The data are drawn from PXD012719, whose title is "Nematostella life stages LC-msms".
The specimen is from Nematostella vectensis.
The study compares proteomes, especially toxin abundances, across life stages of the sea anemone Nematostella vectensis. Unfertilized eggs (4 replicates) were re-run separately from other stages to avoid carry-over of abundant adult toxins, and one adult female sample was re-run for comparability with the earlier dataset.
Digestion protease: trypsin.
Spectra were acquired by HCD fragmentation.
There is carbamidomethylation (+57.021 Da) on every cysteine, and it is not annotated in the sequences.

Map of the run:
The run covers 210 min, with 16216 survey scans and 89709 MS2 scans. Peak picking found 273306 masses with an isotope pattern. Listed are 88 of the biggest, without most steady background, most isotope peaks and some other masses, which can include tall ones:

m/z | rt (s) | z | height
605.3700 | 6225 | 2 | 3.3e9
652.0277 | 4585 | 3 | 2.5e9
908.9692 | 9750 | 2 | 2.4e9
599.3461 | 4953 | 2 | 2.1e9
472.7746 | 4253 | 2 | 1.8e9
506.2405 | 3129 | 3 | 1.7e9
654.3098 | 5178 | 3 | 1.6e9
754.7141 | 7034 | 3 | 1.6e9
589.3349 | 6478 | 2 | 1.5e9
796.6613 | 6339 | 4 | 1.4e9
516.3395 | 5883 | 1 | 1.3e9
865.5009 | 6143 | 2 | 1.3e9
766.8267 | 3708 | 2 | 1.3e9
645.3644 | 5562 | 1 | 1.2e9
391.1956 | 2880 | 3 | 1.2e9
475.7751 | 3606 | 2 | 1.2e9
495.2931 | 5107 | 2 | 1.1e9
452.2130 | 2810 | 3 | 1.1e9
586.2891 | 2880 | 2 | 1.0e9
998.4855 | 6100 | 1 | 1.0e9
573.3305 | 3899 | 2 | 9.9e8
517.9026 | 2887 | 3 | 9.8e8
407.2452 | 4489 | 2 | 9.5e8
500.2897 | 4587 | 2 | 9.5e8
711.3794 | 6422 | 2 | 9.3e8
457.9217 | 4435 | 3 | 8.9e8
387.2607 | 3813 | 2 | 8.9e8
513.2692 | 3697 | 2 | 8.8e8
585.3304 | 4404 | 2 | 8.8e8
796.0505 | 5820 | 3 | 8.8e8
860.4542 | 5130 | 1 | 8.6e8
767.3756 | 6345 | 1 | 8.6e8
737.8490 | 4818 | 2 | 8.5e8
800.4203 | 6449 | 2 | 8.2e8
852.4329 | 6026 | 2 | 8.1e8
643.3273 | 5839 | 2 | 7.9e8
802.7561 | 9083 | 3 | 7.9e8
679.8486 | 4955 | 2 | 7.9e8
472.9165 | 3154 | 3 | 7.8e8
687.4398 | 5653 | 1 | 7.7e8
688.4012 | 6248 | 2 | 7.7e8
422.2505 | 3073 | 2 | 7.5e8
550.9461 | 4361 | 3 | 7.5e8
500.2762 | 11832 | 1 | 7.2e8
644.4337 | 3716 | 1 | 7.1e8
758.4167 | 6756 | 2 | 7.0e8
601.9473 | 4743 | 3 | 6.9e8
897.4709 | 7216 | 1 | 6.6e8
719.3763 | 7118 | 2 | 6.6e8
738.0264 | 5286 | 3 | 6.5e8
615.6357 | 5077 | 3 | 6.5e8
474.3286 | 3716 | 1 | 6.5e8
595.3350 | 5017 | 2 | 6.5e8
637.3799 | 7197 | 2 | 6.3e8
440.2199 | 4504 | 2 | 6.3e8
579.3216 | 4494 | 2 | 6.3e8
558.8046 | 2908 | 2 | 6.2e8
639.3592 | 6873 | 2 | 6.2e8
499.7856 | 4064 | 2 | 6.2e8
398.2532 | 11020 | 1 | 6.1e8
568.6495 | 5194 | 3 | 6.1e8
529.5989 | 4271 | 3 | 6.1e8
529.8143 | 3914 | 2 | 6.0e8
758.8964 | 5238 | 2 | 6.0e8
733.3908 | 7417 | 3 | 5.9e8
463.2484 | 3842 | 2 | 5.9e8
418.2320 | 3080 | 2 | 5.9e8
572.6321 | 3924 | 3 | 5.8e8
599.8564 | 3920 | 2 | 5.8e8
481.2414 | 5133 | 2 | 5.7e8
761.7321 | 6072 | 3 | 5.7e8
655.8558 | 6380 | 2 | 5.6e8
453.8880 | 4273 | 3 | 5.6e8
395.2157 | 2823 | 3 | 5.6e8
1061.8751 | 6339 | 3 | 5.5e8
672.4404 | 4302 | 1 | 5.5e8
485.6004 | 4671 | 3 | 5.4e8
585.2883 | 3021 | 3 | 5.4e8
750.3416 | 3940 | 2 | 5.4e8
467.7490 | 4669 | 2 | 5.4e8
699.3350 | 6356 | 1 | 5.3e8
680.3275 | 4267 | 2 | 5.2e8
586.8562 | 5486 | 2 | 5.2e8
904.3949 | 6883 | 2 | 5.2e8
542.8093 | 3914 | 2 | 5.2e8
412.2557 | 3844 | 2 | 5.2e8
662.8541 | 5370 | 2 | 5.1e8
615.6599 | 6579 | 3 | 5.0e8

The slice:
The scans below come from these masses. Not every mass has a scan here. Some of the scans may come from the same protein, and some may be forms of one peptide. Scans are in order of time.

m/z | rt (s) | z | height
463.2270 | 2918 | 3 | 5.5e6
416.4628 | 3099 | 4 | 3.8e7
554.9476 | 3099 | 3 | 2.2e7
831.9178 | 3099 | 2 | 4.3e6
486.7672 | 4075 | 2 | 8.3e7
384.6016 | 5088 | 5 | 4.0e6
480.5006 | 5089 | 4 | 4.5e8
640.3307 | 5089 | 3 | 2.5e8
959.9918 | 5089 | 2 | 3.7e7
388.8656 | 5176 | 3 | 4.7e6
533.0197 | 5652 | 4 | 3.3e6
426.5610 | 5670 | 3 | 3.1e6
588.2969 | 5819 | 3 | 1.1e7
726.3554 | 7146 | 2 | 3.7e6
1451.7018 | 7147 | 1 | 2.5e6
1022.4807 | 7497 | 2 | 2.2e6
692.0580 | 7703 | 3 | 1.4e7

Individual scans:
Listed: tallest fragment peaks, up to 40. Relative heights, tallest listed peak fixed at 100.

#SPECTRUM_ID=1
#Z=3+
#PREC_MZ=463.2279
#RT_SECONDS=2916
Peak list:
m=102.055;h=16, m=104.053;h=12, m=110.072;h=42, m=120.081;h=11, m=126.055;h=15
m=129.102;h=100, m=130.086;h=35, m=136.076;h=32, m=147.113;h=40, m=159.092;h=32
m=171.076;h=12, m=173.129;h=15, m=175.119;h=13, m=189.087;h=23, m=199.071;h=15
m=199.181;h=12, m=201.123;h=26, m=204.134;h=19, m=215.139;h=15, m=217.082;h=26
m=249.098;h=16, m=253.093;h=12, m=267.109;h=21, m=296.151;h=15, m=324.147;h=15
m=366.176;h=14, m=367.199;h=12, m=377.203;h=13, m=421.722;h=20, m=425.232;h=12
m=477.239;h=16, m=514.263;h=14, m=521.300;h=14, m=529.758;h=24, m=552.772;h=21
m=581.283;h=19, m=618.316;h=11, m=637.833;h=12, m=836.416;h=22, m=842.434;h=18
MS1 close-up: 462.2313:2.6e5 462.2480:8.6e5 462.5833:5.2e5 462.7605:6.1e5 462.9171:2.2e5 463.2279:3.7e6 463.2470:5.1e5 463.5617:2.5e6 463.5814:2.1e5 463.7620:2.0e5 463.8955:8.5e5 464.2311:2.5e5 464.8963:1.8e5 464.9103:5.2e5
Ions assigned: 102.06 E immonium | 110.07 H immonium | 129.10 y1-H2O | 130.09 y1-NH3 | 136.08 Y immonium | 147.11 y1 | 159.09 W immonium | 201.12 a2 | 204.13 y2 | 366.18 b3 | 367.20 y3 | 836.42 y7
Top hit: VEHWPKEDYGK (0.90); alternatively ESLSESQLHTEK (0.05)
Protein: Gelsolin-like domain-containing protein (NEMVEDRAFT_v1g98476, A7RZ88)

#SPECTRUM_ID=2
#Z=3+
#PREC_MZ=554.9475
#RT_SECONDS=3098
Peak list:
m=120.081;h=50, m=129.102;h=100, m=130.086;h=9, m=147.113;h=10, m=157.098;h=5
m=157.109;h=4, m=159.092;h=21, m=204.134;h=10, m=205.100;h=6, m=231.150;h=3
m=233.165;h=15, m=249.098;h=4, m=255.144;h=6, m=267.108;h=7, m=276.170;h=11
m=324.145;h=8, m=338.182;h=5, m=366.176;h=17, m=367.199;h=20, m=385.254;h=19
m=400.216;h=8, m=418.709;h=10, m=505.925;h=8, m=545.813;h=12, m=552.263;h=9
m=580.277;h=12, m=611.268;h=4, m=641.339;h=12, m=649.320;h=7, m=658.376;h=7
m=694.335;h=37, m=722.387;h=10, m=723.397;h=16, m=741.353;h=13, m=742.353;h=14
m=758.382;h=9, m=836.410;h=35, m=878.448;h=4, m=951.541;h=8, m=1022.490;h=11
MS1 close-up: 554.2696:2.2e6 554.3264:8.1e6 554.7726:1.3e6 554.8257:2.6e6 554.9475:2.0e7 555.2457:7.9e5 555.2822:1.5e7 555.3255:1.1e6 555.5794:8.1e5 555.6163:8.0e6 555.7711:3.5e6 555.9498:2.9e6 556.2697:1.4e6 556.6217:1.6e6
Compared with scan 1, the neutral mass is about 275.16 Da heavier. Recurring here: scan 1's y1, y2, y3 and y7. Shifted by that mass: scan 1's b3 to 641.34 (b5 here).
Ions assigned: 120.08 F immonium | 129.10 y1-H2O | 130.09 y1-NH3 | 147.11 y1 | 159.09 W immonium | 204.13 y2 | 249.10 int EH-H2O | 267.11 int EH | 276.17 b2 | 324.15 int HW | 366.18 int VEH | 367.20 y3 | 418.71 y7^2 | 505.93 y12^3 | 580.28 y9^2 | 611.27 y5 | 641.34 b5 | 694.34 y11^2 | 758.38 y12^2 | 836.41 y7 | 1022.49 y8
Top hit: FKVEHWPKEDYGK (0.99)
Protein: Gelsolin-like domain-containing protein (NEMVEDRAFT_v1g98476, A7RZ88)

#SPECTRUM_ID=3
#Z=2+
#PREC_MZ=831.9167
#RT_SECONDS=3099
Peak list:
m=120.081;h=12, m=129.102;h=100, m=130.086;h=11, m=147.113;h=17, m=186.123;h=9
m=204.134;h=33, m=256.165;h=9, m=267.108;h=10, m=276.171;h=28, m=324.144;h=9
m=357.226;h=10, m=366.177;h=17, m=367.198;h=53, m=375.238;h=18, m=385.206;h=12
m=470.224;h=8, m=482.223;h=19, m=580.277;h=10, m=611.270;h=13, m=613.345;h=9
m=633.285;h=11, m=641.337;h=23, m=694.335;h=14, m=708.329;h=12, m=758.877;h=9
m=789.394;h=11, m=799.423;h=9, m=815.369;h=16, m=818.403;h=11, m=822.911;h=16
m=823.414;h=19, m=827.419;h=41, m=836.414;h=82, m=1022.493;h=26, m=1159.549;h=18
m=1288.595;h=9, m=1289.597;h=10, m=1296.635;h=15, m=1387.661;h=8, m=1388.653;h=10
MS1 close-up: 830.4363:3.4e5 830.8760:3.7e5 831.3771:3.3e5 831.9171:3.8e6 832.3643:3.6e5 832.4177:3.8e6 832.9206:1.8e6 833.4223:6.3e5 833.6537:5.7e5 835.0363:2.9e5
The same neutral mass as scan 2, at another charge and at about the same time. Shared peaks include that scan's y1, y2, y3, y5, y7, y8, y9^2 and y11^2.
Ions assigned: 120.08 F immonium | 129.10 y1-H2O | 130.09 y1-NH3 | 147.11 y1 | 186.12 y2-H2O | 204.13 y2 | 267.11 int EH | 276.17 b2 | 324.14 int HW | 357.23 b3-H2O | 366.18 int VEH | 367.20 y3 | 375.24 b3 | 470.22 int PKED | 482.22 y4 | 580.28 y9^2 | 611.27 y5 | 613.35 a5 | 633.29 int PKEDY | 641.34 b5 | 694.34 y11^2 | 799.42 a6 | 818.40 y7-H2O | 822.91 prec-H2O^2 | 823.41 prec-H2O^2+i | 827.42 b6 | 836.41 y7 | 1022.49 y8 | 1159.55 y9 | 1288.60 y10 | 1289.60 y10+i | 1296.64 b10 | 1387.66 y11 | 1388.65 y11+i
Top hit: FKVEHWPKEDYGK (0.99)
Protein: Gelsolin-like domain-containing protein (NEMVEDRAFT_v1g98476, A7RZ88)

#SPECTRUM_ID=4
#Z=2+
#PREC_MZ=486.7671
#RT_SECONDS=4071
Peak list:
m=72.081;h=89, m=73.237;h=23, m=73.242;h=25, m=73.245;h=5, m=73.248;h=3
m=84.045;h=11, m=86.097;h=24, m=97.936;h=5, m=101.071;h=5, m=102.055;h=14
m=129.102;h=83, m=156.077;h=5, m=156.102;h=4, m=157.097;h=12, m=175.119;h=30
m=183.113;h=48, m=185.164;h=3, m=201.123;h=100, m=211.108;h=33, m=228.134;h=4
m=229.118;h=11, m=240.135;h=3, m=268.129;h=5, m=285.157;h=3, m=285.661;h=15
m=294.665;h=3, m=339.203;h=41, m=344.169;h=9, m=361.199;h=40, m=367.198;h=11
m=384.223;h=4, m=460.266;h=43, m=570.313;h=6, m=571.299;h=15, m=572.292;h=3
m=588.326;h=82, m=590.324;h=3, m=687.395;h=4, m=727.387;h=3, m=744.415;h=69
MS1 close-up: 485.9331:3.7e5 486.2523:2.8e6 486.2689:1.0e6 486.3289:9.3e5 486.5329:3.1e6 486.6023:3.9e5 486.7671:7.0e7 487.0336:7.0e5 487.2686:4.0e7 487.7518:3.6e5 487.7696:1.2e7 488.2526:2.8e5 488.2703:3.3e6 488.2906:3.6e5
Ions assigned: 72.08 V immonium | 84.05 E-H2O immonium | 101.07 Q immonium | 102.06 a1 | 129.10 int VG-CO | 157.10 int VG | 175.12 y1 | 201.12 a2 | 211.11 b2-H2O | 228.13 int VQ | 229.12 b2 | 268.13 b3-H2O | 285.16 int GVQ | 294.67 y4^2 | 344.17 y2-NH3 | 361.20 y2 | 367.20 b4-H2O | 384.22 int VGVQ | 460.27 y3 | 570.31 y4-H2O | 571.30 y4-NH3 | 588.33 y4 | 687.40 y5 | 727.39 y6-NH3 | 744.42 y6
Top hit: EVGVQVWR (0.99)
Protein: Gelsolin-like domain-containing protein (NEMVEDRAFT_v1g98476, A7RZ88)

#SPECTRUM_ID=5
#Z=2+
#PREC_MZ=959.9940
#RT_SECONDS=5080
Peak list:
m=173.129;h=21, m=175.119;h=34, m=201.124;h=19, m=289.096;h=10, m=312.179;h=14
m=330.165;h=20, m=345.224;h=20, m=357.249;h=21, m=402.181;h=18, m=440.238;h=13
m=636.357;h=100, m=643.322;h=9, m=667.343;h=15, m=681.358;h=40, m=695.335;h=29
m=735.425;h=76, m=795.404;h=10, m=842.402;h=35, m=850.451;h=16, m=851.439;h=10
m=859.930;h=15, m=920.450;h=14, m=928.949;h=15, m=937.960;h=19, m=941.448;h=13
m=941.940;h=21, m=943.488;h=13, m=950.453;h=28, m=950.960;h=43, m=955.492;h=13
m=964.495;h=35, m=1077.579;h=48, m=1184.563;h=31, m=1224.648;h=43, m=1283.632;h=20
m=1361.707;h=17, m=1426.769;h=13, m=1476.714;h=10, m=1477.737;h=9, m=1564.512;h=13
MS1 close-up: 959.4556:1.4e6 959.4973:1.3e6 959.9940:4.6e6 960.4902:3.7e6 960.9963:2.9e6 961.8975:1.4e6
Ions assigned: 173.13 a2 | 175.12 y1 | 201.12 b2 | 312.18 y2 | 330.17 b3 | 440.24 y3 | 636.36 y5 | 667.34 a6 | 681.36 y11^2 | 695.34 b6 | 735.43 y6 | 795.40 y13^2 | 842.40 b7 | 850.45 y7 | 859.93 y14^2 | 955.49 b8 | 964.50 y8 | 1077.58 y9 | 1184.56 b10 | 1224.65 y10 | 1283.63 b11 | 1361.71 y11
Top hit: TVELDHFLNDVPVQHR (0.99)
Protein: Gelsolin-like domain-containing protein (NEMVEDRAFT_v1g98476, A7RZ88)

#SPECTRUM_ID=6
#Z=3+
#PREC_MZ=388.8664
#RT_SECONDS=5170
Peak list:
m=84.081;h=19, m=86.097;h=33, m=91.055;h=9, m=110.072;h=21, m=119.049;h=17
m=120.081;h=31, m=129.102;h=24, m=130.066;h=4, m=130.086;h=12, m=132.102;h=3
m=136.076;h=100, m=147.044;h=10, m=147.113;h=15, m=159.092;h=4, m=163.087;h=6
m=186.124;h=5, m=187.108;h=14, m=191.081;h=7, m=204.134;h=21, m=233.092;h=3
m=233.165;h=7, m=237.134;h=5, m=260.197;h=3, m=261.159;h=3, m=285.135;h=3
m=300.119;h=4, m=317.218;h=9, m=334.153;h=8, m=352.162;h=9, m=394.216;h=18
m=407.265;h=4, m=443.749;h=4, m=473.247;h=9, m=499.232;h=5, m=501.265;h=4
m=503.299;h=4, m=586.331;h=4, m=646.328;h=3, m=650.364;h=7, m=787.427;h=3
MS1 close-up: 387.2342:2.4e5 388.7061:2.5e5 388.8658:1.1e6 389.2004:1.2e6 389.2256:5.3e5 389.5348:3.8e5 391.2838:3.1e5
Ions assigned: 84.08 K-NH3 immonium | 86.10 L/I immonium | 110.07 H immonium | 120.08 F immonium | 129.10 y1-H2O | 130.09 y1-NH3 | 136.08 Y immonium | 147.11 y1 | 159.09 W immonium | 186.12 y2-H2O | 187.11 y2-NH3 | 204.13 y2 | 237.13 int VH | 285.14 int HF | 317.22 y3 | 334.15 int FW | 352.16 int DVH | 394.22 y6^2 | 443.75 y7^2 | 499.23 int DVHF | 501.27 y8^2 | 503.30 y4 | 650.36 y5 | 787.43 y6
Top hit: YDVHFWIGK (0.99)
Protein: Gelsolin-like domain-containing protein (NEMVEDRAFT_v1g98476, A7RZ88)

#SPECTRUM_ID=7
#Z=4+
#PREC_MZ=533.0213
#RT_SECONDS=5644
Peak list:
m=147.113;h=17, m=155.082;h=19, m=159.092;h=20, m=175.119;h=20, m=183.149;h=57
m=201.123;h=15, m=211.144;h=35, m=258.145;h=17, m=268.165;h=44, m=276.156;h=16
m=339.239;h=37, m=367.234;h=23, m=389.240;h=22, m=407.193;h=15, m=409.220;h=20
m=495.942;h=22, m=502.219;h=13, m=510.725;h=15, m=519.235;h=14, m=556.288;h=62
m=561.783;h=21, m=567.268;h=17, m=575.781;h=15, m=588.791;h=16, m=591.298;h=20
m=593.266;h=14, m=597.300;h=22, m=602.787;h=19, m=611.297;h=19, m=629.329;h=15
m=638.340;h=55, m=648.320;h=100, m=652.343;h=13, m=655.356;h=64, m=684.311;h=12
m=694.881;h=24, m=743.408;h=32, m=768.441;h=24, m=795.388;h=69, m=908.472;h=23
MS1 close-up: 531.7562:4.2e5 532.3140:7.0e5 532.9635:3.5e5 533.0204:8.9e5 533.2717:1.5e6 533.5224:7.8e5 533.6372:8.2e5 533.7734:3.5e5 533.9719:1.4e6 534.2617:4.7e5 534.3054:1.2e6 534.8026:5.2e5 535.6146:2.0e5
Ions assigned: 147.11 y1 | 159.09 W immonium | 258.15 y2-H2O | 276.16 y2 | 389.24 y3 | 407.19 b3 | 510.73 b8-NH3^2 | 519.24 b8^2 | 567.27 b9-NH3^2 | 575.78 b9^2 | 591.30 y5 | 593.27 b4 | 602.79 b10-NH3^2 | 611.30 b10^2 | 648.32 y6 | 795.39 y7 | 908.47 y8
Top hit: KYDWKDSNLALFGSDLEK (0.99)
Protein: Gelsolin-like domain-containing protein (NEMVEDRAFT_v1g98476, A7RZ88)
Another precursor seems to contribute: LPIYTDKIVFAYR, charge 3, m/z 533.64; its peaks: 175.12 y1 | 211.14 b2 | 409.22 y3 | 556.29 y4 | 655.36 y5 | 768.44 y6

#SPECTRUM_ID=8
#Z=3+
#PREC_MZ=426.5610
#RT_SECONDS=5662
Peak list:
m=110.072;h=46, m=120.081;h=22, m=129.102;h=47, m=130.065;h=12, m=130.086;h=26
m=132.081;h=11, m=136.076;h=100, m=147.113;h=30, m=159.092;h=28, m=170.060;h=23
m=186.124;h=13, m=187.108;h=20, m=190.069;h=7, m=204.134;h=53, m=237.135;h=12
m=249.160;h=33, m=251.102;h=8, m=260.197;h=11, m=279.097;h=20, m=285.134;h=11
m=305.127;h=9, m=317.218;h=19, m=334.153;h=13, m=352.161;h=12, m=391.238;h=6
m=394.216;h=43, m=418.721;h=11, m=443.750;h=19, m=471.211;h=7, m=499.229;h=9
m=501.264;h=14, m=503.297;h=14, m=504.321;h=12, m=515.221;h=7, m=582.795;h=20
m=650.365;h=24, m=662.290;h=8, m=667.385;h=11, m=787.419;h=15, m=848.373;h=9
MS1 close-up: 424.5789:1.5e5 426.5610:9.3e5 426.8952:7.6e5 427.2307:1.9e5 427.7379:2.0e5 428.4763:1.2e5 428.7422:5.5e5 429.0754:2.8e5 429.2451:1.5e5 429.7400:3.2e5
Relative to scan 6, this peptide measures about 113.08 Da heavier. Recurring here: scan 6's y2, y3, y4, y5, y6, y6^2, y7^2 and y8^2.
Ions assigned: 110.07 H immonium | 120.08 F immonium | 129.10 y1-H2O | 130.09 y1-NH3 | 136.08 Y immonium | 147.11 y1 | 159.09 W immonium | 186.12 y2-H2O | 187.11 y2-NH3 | 204.13 y2 | 237.14 int VH | 249.16 a2 | 251.10 int YD-CO | 279.10 int YD | 285.13 int HF | 317.22 y3 | 334.15 int FW | 352.16 int DVH | 394.22 y6^2 | 443.75 y7^2 | 471.21 int HFW | 499.23 int DVHF | 501.26 y8^2 | 503.30 y4 | 515.22 int YDVH | 582.80 y9^2 | 650.37 y5 | 787.42 y6
Top hit: LYDVHFWIGK (0.99)
Protein: Gelsolin-like domain-containing protein (NEMVEDRAFT_v1g98476, A7RZ88)

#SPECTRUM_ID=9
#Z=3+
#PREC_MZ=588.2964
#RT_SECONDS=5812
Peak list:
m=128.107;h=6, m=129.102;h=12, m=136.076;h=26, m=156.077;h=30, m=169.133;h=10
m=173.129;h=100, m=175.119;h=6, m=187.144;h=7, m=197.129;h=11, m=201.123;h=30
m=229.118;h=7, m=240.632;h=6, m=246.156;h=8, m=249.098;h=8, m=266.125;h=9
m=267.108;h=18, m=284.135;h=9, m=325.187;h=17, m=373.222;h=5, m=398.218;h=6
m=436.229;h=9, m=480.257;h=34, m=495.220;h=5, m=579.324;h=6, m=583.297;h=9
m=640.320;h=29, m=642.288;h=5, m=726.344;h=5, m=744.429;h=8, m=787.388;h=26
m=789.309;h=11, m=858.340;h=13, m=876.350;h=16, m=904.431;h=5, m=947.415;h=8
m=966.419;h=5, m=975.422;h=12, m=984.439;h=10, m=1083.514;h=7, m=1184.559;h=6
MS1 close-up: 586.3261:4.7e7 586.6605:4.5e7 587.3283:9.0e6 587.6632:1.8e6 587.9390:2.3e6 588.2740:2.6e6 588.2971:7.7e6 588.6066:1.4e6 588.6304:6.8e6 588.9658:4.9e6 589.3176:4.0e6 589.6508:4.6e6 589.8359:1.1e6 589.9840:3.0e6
Relative to scan 5, this peptide measures about 156.11 Da lighter. Shared peaks include scan 5's b2 and b10. Moved by the same mass: that scan's y2 to 156.08 (y1 here), y3 to 284.14 (y2 here), y5 to 480.26 (y4 here), y6 to 579.32 (y5 here).
Ions assigned: 156.08 y1 | 169.13 int VP-CO | 173.13 a2 | 197.13 int VP | 201.12 b2 | 229.12 int VE | 240.63 y4^2 | 266.13 y2-H2O | 267.11 y2-NH3 | 284.14 y2 | 325.19 int PVQ | 398.22 int HFL | 480.26 y4 | 495.22 int ELDH | 579.32 y5 | 1184.56 b10
Top hit: TVELDHFLNDVPVQH (0.90)
Protein: Gelsolin-like domain-containing protein (NEMVEDRAFT_v1g98476, A7RZ88)

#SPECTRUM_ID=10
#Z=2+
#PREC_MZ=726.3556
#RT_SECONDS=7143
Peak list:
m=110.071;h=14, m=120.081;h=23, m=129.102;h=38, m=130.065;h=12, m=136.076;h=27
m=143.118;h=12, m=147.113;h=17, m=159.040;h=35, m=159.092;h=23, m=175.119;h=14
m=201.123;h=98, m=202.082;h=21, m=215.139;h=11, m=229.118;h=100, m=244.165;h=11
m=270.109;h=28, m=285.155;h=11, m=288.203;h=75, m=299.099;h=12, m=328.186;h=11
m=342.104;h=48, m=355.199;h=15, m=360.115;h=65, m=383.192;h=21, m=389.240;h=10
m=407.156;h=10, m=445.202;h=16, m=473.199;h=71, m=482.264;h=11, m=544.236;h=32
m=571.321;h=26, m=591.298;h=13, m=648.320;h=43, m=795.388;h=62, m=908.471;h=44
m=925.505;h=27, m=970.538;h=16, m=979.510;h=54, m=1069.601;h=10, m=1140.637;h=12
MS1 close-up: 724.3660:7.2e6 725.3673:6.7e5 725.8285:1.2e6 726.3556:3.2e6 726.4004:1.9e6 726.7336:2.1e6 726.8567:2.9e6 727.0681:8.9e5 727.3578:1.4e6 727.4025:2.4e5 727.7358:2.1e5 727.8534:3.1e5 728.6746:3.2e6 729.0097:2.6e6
Against scan 7, this peptide measures about 677.36 Da lighter. The peaks in common include scan 7's y1, y3, y5, y6, y7 and y8.
Ions assigned: 120.08 F immonium | 129.10 y1-H2O | 147.11 y1 | 159.04 b1 | 201.12 int DL-CO | 202.08 int SN | 229.12 int DL | 342.10 b3-H2O | 360.12 b3 | 389.24 y3 | 407.16 int FGSD | 445.20 a4 | 473.20 b4 | 544.24 b5 | 591.30 y5 | 648.32 y6 | 795.39 y7 | 908.47 y8 | 979.51 y9
Top hit: [Carbamyl]-DSNLALFGSDLEK (0.90)
Protein: Gelsolin-like domain-containing protein (NEMVEDRAFT_v1g98476, A7RZ88)

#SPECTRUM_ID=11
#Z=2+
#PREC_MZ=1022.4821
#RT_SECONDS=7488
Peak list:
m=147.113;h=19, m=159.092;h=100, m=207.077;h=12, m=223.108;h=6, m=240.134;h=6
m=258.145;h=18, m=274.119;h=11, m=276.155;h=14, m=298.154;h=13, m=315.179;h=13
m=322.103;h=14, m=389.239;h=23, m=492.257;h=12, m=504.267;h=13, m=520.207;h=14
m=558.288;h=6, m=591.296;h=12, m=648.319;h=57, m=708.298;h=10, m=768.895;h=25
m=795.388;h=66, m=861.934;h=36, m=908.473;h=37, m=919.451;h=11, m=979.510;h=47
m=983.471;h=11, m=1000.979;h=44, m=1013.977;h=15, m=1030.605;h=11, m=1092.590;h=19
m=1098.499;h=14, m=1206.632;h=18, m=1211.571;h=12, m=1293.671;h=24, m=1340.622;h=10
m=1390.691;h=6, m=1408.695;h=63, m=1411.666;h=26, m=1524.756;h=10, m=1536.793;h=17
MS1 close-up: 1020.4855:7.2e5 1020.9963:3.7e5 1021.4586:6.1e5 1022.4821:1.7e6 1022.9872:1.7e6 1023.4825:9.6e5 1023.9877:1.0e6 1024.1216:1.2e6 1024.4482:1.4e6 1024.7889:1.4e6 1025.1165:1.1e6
Compared with scan 10, this peptide measures about 592.25 Da heavier. Shared peaks include that scan's y1, y3, y5, y6, y7, y8 and y9.
Ions assigned: 147.11 y1 | 159.09 W immonium | 207.08 b1 | 258.15 y2-H2O | 276.16 y2 | 315.18 int WK | 322.10 b2 | 389.24 y3 | 504.27 y4 | 591.30 y5 | 648.32 y6 | 768.90 y14^2 | 795.39 y7 | 861.93 y15^2 | 908.47 y8 | 919.45 y16^2 | 979.51 y9 | 1013.98 prec-NH3^2 | 1092.59 y10 | 1206.63 y11 | 1293.67 y12 | 1390.69 y13-H2O | 1408.70 y13 | 1536.79 y14
Top hit: [Carbamyl]-YDWKDSNLALFGSDLEK (0.90)
Protein: Gelsolin-like domain-containing protein (NEMVEDRAFT_v1g98476, A7RZ88)

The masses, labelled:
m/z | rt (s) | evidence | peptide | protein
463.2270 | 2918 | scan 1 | VEHWPKEDYGK | Gelsolin-like domain-containing protein (A7RZ88)
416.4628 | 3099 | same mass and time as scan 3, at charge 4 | FKVEHWPKEDYGK | Gelsolin-like domain-containing protein (A7RZ88)
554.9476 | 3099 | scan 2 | FKVEHWPKEDYGK | Gelsolin-like domain-containing protein (A7RZ88)
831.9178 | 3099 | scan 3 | FKVEHWPKEDYGK | Gelsolin-like domain-containing protein (A7RZ88)
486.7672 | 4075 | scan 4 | EVGVQVWR | Gelsolin-like domain-containing protein (A7RZ88)
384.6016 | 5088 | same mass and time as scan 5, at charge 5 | TVELDHFLNDVPVQHR | Gelsolin-like domain-containing protein (A7RZ88)
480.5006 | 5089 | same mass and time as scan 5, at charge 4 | TVELDHFLNDVPVQHR | Gelsolin-like domain-containing protein (A7RZ88)
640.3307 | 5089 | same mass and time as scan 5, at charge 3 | TVELDHFLNDVPVQHR | Gelsolin-like domain-containing protein (A7RZ88)
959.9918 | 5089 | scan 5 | TVELDHFLNDVPVQHR | Gelsolin-like domain-containing protein (A7RZ88)
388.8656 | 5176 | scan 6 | YDVHFWIGK | Gelsolin-like domain-containing protein (A7RZ88)
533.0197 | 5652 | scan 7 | KYDWKDSNLALFGSDLEK | Gelsolin-like domain-containing protein (A7RZ88)
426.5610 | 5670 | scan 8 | LYDVHFWIGK | Gelsolin-like domain-containing protein (A7RZ88)
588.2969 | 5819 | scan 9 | TVELDHFLNDVPVQH | Gelsolin-like domain-containing protein (A7RZ88)
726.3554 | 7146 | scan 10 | [Carbamyl]-DSNLALFGSDLEK | Gelsolin-like domain-containing protein (A7RZ88)
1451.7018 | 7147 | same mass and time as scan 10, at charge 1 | [Carbamyl]-DSNLALFGSDLEK | Gelsolin-like domain-containing protein (A7RZ88)
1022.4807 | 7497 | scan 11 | [Carbamyl]-YDWKDSNLALFGSDLEK | Gelsolin-like domain-containing protein (A7RZ88)
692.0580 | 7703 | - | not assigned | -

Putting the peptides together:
- Scans 1, 2, 3, 4, 5, 6, 7, 8, 9, 10 and 11: 10 peptides of Gelsolin-like domain-containing protein (NEMVEDRAFT_v1g98476, A7RZ88). These scans cover residues 9-26, 45-52, 56-68, 90-99 and 113-128 of its 348 residues.